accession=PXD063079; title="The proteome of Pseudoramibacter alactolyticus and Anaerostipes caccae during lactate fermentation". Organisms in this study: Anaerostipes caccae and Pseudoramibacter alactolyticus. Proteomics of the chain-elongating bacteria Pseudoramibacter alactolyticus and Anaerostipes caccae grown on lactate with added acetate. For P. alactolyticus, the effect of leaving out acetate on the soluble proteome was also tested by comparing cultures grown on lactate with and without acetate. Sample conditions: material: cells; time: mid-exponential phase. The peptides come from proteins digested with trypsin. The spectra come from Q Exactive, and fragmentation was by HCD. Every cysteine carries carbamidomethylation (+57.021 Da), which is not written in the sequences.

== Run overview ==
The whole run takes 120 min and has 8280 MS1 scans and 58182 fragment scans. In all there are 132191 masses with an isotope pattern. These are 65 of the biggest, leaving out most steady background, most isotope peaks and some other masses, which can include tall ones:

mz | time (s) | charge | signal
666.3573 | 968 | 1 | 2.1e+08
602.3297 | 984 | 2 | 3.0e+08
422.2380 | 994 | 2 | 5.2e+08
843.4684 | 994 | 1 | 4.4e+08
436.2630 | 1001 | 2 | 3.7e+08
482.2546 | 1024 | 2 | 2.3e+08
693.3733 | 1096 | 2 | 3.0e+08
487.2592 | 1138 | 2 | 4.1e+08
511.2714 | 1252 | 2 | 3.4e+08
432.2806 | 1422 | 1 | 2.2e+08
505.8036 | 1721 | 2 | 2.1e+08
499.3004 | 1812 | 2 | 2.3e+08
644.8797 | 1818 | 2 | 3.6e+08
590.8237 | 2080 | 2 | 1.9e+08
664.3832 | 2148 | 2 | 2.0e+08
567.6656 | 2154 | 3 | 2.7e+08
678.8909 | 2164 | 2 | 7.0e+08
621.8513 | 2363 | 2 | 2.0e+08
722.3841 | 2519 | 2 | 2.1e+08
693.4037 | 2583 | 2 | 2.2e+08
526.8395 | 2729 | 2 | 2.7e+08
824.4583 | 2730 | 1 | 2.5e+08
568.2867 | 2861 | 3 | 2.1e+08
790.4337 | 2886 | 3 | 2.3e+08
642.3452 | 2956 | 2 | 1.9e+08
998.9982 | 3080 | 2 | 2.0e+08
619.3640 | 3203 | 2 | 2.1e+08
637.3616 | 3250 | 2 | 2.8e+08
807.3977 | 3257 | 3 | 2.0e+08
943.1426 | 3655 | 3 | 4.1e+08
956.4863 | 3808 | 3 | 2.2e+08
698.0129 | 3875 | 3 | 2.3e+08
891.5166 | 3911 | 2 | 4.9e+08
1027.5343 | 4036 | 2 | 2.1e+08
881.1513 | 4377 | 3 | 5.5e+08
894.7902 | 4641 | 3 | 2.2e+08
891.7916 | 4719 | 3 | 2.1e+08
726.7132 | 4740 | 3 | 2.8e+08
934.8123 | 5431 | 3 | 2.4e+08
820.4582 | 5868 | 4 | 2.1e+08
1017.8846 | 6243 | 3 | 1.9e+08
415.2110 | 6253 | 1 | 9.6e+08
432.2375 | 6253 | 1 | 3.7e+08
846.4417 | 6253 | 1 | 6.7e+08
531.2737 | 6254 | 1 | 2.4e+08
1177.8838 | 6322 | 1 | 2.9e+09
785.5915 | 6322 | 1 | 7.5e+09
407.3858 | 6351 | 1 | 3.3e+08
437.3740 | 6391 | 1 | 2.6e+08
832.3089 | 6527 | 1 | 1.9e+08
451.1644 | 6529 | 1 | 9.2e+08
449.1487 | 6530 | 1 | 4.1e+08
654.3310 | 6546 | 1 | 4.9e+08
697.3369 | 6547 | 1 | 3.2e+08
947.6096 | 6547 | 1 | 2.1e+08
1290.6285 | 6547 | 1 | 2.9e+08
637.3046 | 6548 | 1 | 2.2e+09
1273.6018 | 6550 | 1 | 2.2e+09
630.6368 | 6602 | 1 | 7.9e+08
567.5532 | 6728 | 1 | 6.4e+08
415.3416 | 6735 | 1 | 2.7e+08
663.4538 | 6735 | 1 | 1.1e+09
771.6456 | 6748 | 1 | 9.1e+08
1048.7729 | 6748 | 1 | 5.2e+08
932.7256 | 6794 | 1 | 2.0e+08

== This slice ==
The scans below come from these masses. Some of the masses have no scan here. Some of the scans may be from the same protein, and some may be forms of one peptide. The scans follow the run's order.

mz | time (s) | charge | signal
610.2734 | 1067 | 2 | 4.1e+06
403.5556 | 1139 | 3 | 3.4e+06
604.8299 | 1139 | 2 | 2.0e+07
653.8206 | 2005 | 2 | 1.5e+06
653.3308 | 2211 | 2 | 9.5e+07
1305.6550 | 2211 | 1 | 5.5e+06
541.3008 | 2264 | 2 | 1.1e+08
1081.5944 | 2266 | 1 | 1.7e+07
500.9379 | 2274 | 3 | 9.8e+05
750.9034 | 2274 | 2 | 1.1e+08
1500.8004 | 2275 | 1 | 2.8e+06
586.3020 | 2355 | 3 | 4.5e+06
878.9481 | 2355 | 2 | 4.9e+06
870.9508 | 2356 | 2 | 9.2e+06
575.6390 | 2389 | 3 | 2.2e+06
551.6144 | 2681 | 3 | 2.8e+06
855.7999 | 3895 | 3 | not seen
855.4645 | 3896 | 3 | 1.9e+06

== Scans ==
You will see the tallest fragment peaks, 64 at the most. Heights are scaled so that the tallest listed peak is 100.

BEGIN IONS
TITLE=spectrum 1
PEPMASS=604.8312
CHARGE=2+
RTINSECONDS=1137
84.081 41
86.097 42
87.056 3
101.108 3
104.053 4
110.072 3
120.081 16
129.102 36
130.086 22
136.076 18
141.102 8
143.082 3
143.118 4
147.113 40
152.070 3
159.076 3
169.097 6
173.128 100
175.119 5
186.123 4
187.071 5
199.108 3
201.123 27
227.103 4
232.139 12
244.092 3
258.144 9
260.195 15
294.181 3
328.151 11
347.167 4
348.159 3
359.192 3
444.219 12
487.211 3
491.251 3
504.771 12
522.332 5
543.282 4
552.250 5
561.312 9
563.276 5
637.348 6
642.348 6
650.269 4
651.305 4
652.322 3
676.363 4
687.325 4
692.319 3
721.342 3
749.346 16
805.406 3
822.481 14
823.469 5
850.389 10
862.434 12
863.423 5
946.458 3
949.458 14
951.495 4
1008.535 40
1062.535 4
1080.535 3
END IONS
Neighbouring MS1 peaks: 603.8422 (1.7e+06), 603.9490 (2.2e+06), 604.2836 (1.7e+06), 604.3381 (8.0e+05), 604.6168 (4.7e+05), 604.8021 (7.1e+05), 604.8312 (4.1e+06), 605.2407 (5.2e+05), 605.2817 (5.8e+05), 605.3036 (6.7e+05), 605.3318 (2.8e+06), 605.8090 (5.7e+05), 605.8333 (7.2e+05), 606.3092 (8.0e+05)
Assigned peaks: 147.113 is y1+ +K, 260.195 is y2+ +I, 522.332 is y4+ +YV, 637.348 is y5+ +D, 822.481 is y7+ +GK, 1008.535 is y9+ +GE, 504.771 is y9++, 561.312 is y10++ +L, 201.123 is b2+ +SL, 258.144 is b3+ +G, 687.325 is b7+, 850.389 is b8+ +Y, 949.458 is b9+ +V, 1062.535 is b10+ +I, 129.102 is y1-H2O+, 130.086 is y1-NH3+, 173.128 is a2+, 159.076 is int(GE-CO), 186.123 is int(GK), 187.071 is int(GE), 244.092 is int(GEG), 491.251 is int(DYVI), 84.081 is immonium K-NH3, 86.097 is immonium L/I, 101.108 is immonium K, 136.076 is immonium Y
Likeliest peptide: SLGEGKDYVIK
Assignment confidence: 0.99
From: Putative glycolate oxidase, subunit GlcD (HMP0721_1530, E6MHP5)

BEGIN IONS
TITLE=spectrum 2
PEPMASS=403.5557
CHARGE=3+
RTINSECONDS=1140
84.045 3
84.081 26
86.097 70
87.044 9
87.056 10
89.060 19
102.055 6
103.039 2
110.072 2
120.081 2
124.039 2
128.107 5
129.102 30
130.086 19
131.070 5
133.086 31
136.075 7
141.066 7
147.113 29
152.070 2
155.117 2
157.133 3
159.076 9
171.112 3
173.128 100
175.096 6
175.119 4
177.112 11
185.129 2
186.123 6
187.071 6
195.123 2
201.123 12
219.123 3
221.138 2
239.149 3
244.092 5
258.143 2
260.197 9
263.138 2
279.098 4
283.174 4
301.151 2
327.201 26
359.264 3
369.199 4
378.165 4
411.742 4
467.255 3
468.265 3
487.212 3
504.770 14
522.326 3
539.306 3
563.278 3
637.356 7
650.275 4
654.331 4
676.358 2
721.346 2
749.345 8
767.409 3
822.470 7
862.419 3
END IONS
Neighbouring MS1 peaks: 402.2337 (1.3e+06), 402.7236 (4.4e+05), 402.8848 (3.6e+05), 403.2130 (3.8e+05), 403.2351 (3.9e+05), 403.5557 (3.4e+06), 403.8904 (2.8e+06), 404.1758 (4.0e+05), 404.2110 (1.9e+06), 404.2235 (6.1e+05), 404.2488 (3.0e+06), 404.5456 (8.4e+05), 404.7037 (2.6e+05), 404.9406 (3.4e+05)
The same neutral mass as scan 1, at another charge and at about the same time. Shared peaks include that scan's b2+, b3+, y1+, y2+, y4+, y5+, y7+ and y9++.
Assigned peaks: 147.113 is y1+ +K, 260.197 is y2+ +I, 359.264 is y3+ +V, 522.326 is y4+ +Y, 637.356 is y5+ +D, 822.470 is y7+ +GK, 411.742 is y7++, 504.770 is y9++ +GE, 201.123 is b2+ +SL, 258.143 is b3+ +G, 129.102 is y1-H2O+, 130.086 is y1-NH3+, 467.255 is y8-H2O++, 173.128 is a2+, 159.076 is int(GE-CO), 171.112 is int(LG), 186.123 is int(GK), 187.071 is int(GE), 244.092 is int(GEG), 263.138 is int(YV), 279.098 is int(DY), 301.151 is int(GKD), 378.165 is int(DYV), 84.045 is immonium E-H2O, 84.081 is immonium K-NH3, 86.097 is immonium L/I, 102.055 is immonium E, 136.075 is immonium Y
Likeliest peptide: SLGEGKDYVIK
Assignment confidence: 0.99
From: Putative glycolate oxidase, subunit GlcD (HMP0721_1530, E6MHP5)

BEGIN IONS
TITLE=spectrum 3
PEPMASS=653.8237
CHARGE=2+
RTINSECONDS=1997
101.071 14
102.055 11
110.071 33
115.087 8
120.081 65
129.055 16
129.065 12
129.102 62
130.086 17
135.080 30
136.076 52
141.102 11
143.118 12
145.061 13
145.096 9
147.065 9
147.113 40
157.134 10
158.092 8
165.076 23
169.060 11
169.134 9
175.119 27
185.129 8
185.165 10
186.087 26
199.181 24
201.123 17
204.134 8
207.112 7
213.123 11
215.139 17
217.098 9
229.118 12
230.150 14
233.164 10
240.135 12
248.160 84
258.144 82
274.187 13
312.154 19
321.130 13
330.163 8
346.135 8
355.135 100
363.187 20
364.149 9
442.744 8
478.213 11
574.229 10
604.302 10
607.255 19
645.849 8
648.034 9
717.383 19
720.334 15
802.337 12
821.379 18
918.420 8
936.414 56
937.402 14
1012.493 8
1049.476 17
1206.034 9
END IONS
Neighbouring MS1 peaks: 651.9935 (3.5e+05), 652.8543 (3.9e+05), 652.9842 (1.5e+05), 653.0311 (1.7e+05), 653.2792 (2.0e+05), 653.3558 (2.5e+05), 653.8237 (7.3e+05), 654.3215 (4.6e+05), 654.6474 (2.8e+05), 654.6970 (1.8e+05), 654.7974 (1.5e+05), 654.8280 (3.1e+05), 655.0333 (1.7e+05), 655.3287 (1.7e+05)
Assigned peaks: 147.113 is y1+ +K, 248.160 is y2+ +T, 363.187 is y3+ +N(+0.98), 478.213 is y4+ +D, 607.255 is y5+ +E, 720.334 is y6+ +I, 821.379 is y7+ +T, 936.414 is y8+ +D, 145.061 is b2+ +SG, 258.144 is b3+ +L, 129.102 is y1-H2O+, 130.086 is y1-NH3+, 240.135 is b3-H2O+, 230.150 is a3+, 312.154 is int(LDT-H2O), 330.163 is int(LDT), 102.055 is immonium E
Likeliest peptide: SGLLDTIEDN(+0.98)TK
Assignment confidence: 0.99
From: Putative glycolate oxidase, subunit GlcD (HMP0721_1530, E6MHP5)

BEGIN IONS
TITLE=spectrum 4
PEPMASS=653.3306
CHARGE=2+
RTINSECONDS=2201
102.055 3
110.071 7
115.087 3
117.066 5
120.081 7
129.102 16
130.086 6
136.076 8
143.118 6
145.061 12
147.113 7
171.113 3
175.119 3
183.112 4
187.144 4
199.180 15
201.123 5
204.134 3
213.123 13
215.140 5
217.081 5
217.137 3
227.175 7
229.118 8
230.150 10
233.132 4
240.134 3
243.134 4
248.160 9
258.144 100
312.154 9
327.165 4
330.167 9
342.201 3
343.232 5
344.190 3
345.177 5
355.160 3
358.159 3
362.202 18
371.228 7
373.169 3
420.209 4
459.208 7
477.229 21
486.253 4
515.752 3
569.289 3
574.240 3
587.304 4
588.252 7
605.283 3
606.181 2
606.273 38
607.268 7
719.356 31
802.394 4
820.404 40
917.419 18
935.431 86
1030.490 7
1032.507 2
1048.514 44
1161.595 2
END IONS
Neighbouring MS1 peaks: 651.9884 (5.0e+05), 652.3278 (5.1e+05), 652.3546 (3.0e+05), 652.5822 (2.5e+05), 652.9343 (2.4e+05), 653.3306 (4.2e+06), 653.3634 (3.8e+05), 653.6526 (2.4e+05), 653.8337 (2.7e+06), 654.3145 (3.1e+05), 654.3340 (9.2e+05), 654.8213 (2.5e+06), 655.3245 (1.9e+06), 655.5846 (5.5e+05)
Against scan 3, the neutral mass is about 0.99 Da lighter. Shared peaks include that scan's b2+, b3+, y1+ and y2+. Shifted by that mass: scan 3's y3+ to 362.202, y4+ to 477.229, y5+ to 606.273, y6+ to 719.356, y7+ to 820.404.
Assigned peaks: 147.113 is y1+ +K, 248.160 is y2+ +T, 362.202 is y3+ +N, 477.229 is y4+ +D, 606.273 is y5+ +E, 719.356 is y6+ +I, 820.404 is y7+ +T, 935.431 is y8+ +D, 1048.514 is y9+ +L, 1161.595 is y10+ +L, 145.061 is b2+ +SG, 258.144 is b3+ +L, 371.228 is b4+ +L, 486.253 is b5+ +D, 587.304 is b6+ +T, 129.102 is y1-H2O+, 130.086 is y1-NH3+, 344.190 is y3-H2O+, 345.177 is y3-NH3+, 802.394 is y7-H2O+, 917.419 is y8-H2O+, 459.208 is y8-H2O++, 515.752 is y9-H2O++, 240.134 is b3-H2O+, 569.289 is b6-H2O+, 117.066 is a2+, 230.150 is a3+, 343.232 is a4+, 143.118 is int(GL-CO), 171.113 is int(GL), 187.144 is int(TI-CO), 199.180 is int(LL-CO), 201.123 is int(LD-CO), 215.140 is int(TI), 217.081 is int(DT), 227.175 is int(LL), 229.118 is int(LD), 243.134 is int(IE), 312.154 is int(LDT-H2O), 330.167 is int(LDT), 342.201 is int(LLD), 358.159 is int(IED), 102.055 is immonium E
Likeliest peptide: SGLLDTIEDNTK
Assignment confidence: 0.99
From: Putative glycolate oxidase, subunit GlcD (HMP0721_1530, E6MHP5)

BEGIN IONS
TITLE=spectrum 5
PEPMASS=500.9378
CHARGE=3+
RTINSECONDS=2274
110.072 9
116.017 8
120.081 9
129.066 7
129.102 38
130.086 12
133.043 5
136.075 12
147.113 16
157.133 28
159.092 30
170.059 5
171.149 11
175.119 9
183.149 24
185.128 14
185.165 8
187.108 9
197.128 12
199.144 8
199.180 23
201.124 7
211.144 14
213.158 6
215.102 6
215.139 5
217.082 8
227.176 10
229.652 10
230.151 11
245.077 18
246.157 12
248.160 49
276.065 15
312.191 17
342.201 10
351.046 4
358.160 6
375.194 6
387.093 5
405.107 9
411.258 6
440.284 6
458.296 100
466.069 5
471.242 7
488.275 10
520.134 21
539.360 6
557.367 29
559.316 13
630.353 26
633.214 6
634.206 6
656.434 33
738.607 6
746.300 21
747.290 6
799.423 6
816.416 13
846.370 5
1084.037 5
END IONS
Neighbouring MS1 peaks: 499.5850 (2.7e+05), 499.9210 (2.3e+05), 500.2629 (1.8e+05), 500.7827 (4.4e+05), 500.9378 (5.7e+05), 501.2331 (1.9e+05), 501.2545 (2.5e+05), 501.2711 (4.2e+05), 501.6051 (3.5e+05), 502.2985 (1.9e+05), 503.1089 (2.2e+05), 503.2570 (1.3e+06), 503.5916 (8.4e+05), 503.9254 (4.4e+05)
Assigned peaks: 147.113 is y1+ +K, 248.160 is y2+ +T, 458.296 is y4+ +PI, 229.652 is y4++, 557.367 is y5+ +V, 656.434 is y6+ +V, 227.176 is b2+ +LL, 342.201 is b3+ +D, 471.242 is b4+ +E, 746.300 is b6+ +CD, 129.102 is y1-H2O+, 130.086 is y1-NH3+, 230.151 is y2-H2O+, 440.284 is y4-H2O+, 539.360 is y5-H2O+, 199.180 is a2+, 312.191 is int(PIT), 358.160 is int(LDE), 387.093 is int(DEC-H2O), 405.107 is int(DEC), 411.258 is int(VPIT), 520.134 is int(DECD), 133.043 is immonium C(cam)
Likeliest peptide: LLDECDVVVPITK
Assignment confidence: 0.99
From: Putative glycolate oxidase, subunit GlcD (HMP0721_1530, E6MHP5)

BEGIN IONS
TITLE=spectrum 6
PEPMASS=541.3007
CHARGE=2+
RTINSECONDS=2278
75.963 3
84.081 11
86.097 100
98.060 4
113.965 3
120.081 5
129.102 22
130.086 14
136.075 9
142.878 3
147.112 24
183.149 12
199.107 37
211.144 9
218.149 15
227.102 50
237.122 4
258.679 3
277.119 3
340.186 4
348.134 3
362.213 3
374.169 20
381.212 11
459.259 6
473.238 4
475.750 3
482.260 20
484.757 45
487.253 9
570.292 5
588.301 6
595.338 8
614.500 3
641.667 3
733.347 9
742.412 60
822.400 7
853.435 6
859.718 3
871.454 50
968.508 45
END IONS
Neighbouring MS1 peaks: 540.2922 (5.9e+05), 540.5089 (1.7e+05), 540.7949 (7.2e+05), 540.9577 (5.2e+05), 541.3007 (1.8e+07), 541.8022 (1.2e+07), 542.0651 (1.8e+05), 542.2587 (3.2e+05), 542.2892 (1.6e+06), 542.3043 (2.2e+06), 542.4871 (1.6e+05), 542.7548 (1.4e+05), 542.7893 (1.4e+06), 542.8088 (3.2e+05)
Assigned peaks: 147.112 is y1+ +K, 218.149 is y2+ +A, 381.212 is y3+ +Y, 482.260 is y4+ +T, 595.338 is y5+ +L, 742.412 is y6+ +F, 871.454 is y7+ +E, 968.508 is y8+ +P, 484.757 is y8++, 211.144 is b2+ +IP, 340.186 is b3+ +E, 487.253 is b4+ +F, 129.102 is y1-H2O+, 130.086 is y1-NH3+, 853.435 is y7-H2O+, 475.750 is y8-H2O++, 183.149 is a2+, 459.259 is a4+, 199.107 is int(PE-CO), 227.102 is int(PE), 277.119 is int(EF), 374.169 is int(PEF), 588.301 is int(PEFLT), 84.081 is immonium K-NH3, 86.097 is immonium L/I, 120.081 is immonium F, 136.075 is immonium Y
Likeliest peptide: IPEFLTYAK
Assignment confidence: 0.99
From: Putative glycolate oxidase, subunit GlcD (HMP0721_1530, E6MHP5)

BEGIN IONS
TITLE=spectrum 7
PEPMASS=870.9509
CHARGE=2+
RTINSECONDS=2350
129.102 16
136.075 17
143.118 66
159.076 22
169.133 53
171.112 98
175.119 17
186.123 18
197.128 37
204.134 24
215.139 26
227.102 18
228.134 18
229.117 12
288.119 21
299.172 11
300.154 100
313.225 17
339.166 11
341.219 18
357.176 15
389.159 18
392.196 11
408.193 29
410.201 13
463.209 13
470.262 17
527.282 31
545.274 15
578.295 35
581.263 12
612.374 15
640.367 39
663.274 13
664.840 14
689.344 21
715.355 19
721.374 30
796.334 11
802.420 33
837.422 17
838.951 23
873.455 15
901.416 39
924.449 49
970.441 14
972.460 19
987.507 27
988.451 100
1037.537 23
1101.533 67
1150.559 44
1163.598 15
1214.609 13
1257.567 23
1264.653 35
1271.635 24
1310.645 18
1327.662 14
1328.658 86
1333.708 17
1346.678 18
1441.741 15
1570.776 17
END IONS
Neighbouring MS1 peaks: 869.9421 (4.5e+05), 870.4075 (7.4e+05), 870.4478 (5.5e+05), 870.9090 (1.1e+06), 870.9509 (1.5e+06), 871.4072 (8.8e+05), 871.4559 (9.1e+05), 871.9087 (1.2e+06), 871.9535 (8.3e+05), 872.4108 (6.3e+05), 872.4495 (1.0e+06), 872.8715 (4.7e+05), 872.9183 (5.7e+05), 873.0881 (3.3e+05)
Assigned peaks: 204.134 is y2+ +GK, 408.193 is y4+ +GM(+15.99), 578.295 is y6+ +GI, 715.355 is y7+ +H, 901.416 is y9+ +GE, 988.451 is y10+ +S, 1101.533 is y11+ +I, 1214.609 is y12+ +L, 1271.635 is y13+ +G, 1328.658 is y14+ +G, 664.840 is y14++, 1441.741 is y15+ +L, 721.374 is y15++, 1570.776 is y16+ +E, 171.112 is b2+ +AV, 300.154 is b3+ +E, 470.262 is b5+ +LG, 527.282 is b6+ +G, 640.367 is b7+ +L, 1163.598 is b12+, 1333.708 is b14+ +GI, 129.102 is y1-H2O+, 186.123 is y2-H2O+, 837.422 is y9-CH4SO+, 924.449 is y10-CH4SO+, 970.441 is y10-H2O+, 1037.537 is y11-CH4SO+, 1264.653 is y14-CH4SO+, 1310.645 is y14-H2O+, 143.118 is a2+, 612.374 is a7+, 838.951 is p-CH4SO++, 228.134 is int(LGG), 229.117 is int(VE), 341.219 is int(LGGL), 357.176 is int(ELGG)
Likeliest peptide: AVELGGLISGEHGIGM(+15.99)GK
Assignment confidence: 0.99
From: Putative glycolate oxidase, subunit GlcD (HMP0721_1530, E6MHP5)

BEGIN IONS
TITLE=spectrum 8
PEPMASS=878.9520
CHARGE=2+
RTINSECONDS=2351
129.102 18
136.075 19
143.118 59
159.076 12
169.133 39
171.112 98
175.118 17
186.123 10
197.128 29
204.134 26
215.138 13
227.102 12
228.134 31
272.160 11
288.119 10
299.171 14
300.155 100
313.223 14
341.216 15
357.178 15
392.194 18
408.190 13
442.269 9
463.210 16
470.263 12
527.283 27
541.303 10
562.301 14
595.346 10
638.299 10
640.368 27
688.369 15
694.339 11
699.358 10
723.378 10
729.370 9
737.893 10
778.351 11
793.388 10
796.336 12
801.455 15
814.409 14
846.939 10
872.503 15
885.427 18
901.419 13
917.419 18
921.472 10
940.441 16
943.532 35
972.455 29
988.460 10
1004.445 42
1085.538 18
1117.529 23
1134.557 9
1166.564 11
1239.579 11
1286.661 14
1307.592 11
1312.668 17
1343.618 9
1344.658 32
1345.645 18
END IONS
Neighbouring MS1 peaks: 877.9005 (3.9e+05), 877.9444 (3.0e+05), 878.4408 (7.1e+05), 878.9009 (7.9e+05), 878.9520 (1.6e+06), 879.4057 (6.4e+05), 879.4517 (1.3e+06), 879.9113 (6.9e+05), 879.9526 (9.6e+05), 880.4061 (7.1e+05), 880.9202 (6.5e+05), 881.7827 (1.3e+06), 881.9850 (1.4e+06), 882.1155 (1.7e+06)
Relative to scan 7, this peptide measures about 16.00 Da heavier. Recurring here: that scan's b2+, b3+, b5+, b6+, b7+, y2+ and y4+. Shifted by that mass, divided by the ion's charge: that scan's y9+ to 917.419, y10+ to 1004.445, y11+ to 1117.529, y14+ to 1344.658, y15++ to 729.370.
Assigned peaks: 204.134 is y2+ +GK, 408.190 is y4+ +GM(+15.99), 917.419 is y9+, 1004.445 is y10+ +S, 1117.529 is y11+ +I, 1344.658 is y14+ +GGL, 729.370 is y15++ +L, 171.112 is b2+ +AV, 300.155 is b3+ +E, 470.263 is b5+ +LG, 527.283 is b6+ +G, 640.368 is b7+ +L, 129.102 is y1-H2O+, 186.123 is y2-H2O+, 940.441 is y10-CH4SO+, 143.118 is a2+, 272.160 is a3+, 442.269 is a5+, 228.134 is int(LGG), 341.216 is int(LGGL), 357.178 is int(ELGG)
Likeliest peptide: AVELGGLISGEH(+15.99)GIGM(+15.99)GK
Assignment confidence: 0.65
From: Putative glycolate oxidase, subunit GlcD (HMP0721_1530, E6MHP5), if the peptide is right

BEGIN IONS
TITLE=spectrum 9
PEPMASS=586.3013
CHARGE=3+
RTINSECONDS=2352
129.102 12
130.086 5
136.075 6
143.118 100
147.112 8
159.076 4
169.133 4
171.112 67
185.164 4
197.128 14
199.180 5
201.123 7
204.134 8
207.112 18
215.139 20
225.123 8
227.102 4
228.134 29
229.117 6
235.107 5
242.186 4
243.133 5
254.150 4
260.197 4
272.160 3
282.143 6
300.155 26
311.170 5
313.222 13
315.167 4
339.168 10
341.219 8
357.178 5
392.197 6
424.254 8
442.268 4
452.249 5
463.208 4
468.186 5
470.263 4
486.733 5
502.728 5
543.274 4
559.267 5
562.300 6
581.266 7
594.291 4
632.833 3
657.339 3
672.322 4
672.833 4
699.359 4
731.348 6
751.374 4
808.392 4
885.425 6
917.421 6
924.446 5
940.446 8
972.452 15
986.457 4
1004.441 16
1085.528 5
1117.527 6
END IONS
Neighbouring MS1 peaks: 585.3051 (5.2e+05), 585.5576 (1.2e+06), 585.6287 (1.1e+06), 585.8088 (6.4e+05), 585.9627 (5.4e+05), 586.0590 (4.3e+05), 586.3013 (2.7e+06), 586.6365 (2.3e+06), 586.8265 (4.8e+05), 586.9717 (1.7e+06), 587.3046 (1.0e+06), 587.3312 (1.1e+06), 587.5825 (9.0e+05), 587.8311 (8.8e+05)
Assigned peaks: nothing assigned
Likeliest peptide: unknown

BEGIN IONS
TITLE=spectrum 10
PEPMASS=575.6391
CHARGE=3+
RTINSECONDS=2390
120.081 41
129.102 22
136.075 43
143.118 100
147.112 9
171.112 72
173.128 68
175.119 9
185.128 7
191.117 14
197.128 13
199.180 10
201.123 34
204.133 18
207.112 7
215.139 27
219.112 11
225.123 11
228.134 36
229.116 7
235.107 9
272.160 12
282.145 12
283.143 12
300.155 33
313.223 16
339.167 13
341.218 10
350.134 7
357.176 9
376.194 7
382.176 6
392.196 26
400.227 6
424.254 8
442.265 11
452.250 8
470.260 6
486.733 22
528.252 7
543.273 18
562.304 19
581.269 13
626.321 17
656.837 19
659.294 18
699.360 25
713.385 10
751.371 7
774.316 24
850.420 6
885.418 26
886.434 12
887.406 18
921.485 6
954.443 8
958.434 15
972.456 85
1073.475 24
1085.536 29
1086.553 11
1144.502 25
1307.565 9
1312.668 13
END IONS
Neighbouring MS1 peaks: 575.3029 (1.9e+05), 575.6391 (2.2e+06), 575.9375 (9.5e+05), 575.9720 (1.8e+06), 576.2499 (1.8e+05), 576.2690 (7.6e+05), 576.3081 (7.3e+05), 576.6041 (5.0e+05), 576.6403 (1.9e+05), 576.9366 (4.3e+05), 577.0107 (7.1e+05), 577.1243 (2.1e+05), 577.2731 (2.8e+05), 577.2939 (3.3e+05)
Against scan 7, this peptide measures about 15.99 Da lighter. Shared peaks include scan 7's b2+, b3+, b5+ and y2+. Moved by the same mass: that scan's y4+ to 392.196, y6+ to 562.304, y7+ to 699.360, y9+ to 885.418, y10+ to 972.456.
Assigned peaks: 147.112 is y1+ +K, 204.133 is y2+ +G, 392.196 is y4+ +GM, 562.304 is y6+ +GI, 699.360 is y7+ +H, 885.418 is y9+ +GE, 972.456 is y10+ +S, 486.733 is y10++, 1085.536 is y11+ +I, 543.273 is y11++, 1312.668 is y14+ +GGL, 656.837 is y14++, 713.385 is y15++ +L, 171.112 is b2+ +AV, 300.155 is b3+ +E, 470.260 is b5+ +LG, 129.102 is y1-H2O+, 954.443 is y10-H2O+, 282.145 is b3-H2O+, 452.250 is b5-H2O+, 143.118 is a2+, 272.160 is a3+, 442.265 is a5+, 173.128 is int(IS-CO), 201.123 is int(IS), 228.134 is int(LGG), 229.116 is int(VE), 341.218 is int(LGGL), 357.176 is int(ELGG)
Likeliest peptide: AVELGGLISGEHGIGMGK
Assignment confidence: 0.99
From: Putative glycolate oxidase, subunit GlcD (HMP0721_1530, E6MHP5)

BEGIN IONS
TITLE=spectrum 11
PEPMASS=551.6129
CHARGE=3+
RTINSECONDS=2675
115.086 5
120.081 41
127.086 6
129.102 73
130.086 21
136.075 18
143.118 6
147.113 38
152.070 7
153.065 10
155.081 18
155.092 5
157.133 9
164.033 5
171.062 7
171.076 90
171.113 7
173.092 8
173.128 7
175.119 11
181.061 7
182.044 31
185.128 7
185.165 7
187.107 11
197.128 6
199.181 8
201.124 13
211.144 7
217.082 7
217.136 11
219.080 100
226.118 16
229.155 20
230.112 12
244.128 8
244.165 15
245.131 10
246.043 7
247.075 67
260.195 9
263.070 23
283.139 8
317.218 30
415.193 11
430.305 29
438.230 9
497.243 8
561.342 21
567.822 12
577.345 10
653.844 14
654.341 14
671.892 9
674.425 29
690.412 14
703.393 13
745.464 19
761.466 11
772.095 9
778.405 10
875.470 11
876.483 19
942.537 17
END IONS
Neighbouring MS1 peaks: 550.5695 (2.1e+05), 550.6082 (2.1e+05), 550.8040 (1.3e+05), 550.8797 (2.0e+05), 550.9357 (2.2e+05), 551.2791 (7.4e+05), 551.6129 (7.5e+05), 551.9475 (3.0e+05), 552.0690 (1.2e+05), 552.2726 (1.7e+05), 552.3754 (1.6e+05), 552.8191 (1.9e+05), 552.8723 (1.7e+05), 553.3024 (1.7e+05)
Assigned peaks: 147.113 is y1+ +K, 260.195 is y2+ +I, 317.218 is y3+ +G, 430.305 is y4+ +L, 561.342 is y5+ +M, 674.425 is y6+ +L, 745.464 is y7+ +A, 567.822 is y10++ +KNM(+15.99), 653.844 is y12++ +GD, 247.075 is b2+ +DM, 129.102 is y1-H2O+, 130.086 is y1-NH3+, 875.470 is y8-NH3+, 219.080 is a2+, 415.193 is int(GDKN), 654.341 is y12++ 13C
Likeliest peptide: DMVGDKNM(+15.99)ALMLGIK at M+1
Assignment confidence: 0.99
From: Putative glycolate oxidase, subunit GlcD (HMP0721_1530, E6MHP5)

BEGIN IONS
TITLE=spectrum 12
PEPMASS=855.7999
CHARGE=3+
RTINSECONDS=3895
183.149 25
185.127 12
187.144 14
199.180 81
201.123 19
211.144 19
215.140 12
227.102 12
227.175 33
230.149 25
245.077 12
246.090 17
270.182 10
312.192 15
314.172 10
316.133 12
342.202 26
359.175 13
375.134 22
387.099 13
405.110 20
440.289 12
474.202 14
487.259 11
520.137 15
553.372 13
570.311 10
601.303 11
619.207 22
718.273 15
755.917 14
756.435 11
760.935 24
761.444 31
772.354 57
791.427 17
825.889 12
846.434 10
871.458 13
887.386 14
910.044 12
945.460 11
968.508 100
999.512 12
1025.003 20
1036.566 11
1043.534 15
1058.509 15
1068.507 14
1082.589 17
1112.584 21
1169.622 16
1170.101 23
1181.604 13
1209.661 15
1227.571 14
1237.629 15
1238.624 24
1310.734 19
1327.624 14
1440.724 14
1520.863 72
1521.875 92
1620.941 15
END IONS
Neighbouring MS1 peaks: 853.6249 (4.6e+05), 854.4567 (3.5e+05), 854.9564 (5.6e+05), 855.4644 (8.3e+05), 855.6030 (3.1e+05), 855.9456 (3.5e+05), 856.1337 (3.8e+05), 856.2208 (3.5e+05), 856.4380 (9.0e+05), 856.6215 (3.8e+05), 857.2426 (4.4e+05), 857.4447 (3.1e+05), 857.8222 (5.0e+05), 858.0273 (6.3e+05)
Assigned peaks: 871.458 is y7+, 968.508 is y8+ +P, 1310.734 is y11+ +TKI, 1520.863 is y13+ +PI, 760.935 is y13++, 227.175 is b2+ +LL, 342.202 is b3+ +D, 201.123 is y2-NH3+, 199.180 is a2+, 312.192 is int(PIT), 314.172 is int(DVV), 375.134 is int(CDV), 387.099 is int(DEC-H2O), 405.110 is int(DEC), 440.289 is int(PITK), 474.202 is int(CDVV), 520.137 is int(DECD), 553.372 is int(PITKI), 761.444 is y13++ 13C, 1521.875 is y13+ 13C
Likeliest peptide: LLDECDVVVPITKIPEFLTYAK at M+2
Assignment confidence: 0.90
From: Putative glycolate oxidase, subunit GlcD (HMP0721_1530, E6MHP5)

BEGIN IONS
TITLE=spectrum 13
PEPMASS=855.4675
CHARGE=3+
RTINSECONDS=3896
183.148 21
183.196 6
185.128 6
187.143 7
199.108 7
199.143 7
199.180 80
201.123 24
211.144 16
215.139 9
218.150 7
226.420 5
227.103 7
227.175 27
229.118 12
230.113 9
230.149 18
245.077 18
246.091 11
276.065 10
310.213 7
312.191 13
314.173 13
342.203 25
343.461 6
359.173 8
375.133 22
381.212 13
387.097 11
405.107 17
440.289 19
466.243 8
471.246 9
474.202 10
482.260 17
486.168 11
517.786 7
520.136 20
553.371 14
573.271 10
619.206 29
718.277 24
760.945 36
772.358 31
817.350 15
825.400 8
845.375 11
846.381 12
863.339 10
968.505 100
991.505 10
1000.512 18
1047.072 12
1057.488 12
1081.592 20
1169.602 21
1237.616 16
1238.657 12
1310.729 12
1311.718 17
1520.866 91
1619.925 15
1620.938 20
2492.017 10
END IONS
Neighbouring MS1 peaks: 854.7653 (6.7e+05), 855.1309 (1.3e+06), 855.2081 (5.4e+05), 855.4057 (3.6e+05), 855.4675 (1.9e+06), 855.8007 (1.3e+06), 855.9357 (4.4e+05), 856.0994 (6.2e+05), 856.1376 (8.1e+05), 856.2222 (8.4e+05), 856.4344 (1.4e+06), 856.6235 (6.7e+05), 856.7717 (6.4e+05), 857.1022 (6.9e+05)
Assigned peaks: 218.150 is y2+ +AK, 381.212 is y3+ +Y, 482.260 is y4+ +T, 968.505 is y8+, 1081.592 is y9+ +I, 1310.729 is y11+ +TK, 1520.866 is y13+ +PI, 760.945 is y13++, 1619.925 is y14+ +V, 1047.072 is y18++, 227.175 is b2+ +LL, 342.203 is b3+ +D, 471.246 is b4+ +E, 845.375 is b7+ +CDV, 201.123 is y2-NH3+, 199.180 is a2+, 183.148 is int(PI-CO), 187.143 is int(IT-CO), 199.108 is int(PE-CO), 199.143 is int(VV), 211.144 is int(PI), 215.139 is int(IT), 227.103 is int(PE), 229.118 is int(LD), 230.149 is int(TK), 245.077 is int(DE), 276.065 is int(CD), 310.213 is int(VPI), 312.191 is int(PIT), 314.173 is int(DVV), 375.133 is int(CDV), 387.097 is int(DEC-H2O), 405.107 is int(DEC), 440.289 is int(PITK), 474.202 is int(CDVV), 520.136 is int(DECD), 553.371 is int(PITKI), 846.381 is b7+ 13C, 1620.938 is y14+ 13C
Likeliest peptide: LLDECDVVVPITKIPEFLTYAK at M+1
Assignment confidence: 0.99
From: Putative glycolate oxidase, subunit GlcD (HMP0721_1530, E6MHP5)

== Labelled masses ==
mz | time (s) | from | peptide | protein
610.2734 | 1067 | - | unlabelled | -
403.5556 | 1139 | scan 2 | SLGEGKDYVIK | Putative glycolate oxidase, subunit GlcD (E6MHP5)
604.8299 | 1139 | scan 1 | SLGEGKDYVIK | Putative glycolate oxidase, subunit GlcD (E6MHP5)
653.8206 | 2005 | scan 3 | SGLLDTIEDN(+0.98)TK | Putative glycolate oxidase, subunit GlcD (E6MHP5)
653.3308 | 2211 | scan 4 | SGLLDTIEDNTK | Putative glycolate oxidase, subunit GlcD (E6MHP5)
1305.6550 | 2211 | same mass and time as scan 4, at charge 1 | SGLLDTIEDNTK | Putative glycolate oxidase, subunit GlcD (E6MHP5)
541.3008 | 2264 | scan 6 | IPEFLTYAK | Putative glycolate oxidase, subunit GlcD (E6MHP5)
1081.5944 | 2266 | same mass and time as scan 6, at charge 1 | IPEFLTYAK | Putative glycolate oxidase, subunit GlcD (E6MHP5)
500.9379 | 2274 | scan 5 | LLDECDVVVPITK | Putative glycolate oxidase, subunit GlcD (E6MHP5)
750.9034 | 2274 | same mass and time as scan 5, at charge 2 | LLDECDVVVPITK | Putative glycolate oxidase, subunit GlcD (E6MHP5)
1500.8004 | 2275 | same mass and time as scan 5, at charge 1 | LLDECDVVVPITK | Putative glycolate oxidase, subunit GlcD (E6MHP5)
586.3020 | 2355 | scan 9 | unlabelled | -
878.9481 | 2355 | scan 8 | AVELGGLISGEH(+15.99)GIGM(+15.99)GK (uncertain) | Putative glycolate oxidase, subunit GlcD (E6MHP5), if the peptide is right
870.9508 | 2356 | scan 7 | AVELGGLISGEHGIGM(+15.99)GK | Putative glycolate oxidase, subunit GlcD (E6MHP5)
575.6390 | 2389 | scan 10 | AVELGGLISGEHGIGMGK | Putative glycolate oxidase, subunit GlcD (E6MHP5)
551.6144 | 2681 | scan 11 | DMVGDKNM(+15.99)ALMLGIK at M+1 | Putative glycolate oxidase, subunit GlcD (E6MHP5)
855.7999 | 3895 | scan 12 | LLDECDVVVPITKIPEFLTYAK at M+2 | Putative glycolate oxidase, subunit GlcD (E6MHP5)
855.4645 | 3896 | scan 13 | LLDECDVVVPITKIPEFLTYAK at M+1 | Putative glycolate oxidase, subunit GlcD (E6MHP5)

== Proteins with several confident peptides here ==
- Scans 1, 2, 3, 4, 5, 6, 7, 10, 11, 12 and 13: 7 peptides of Putative glycolate oxidase, subunit GlcD (HMP0721_1530, E6MHP5). These scans cover residues 337-381, 420-437 and 443-457 of its 478 residues. Scan 8 may belong here too.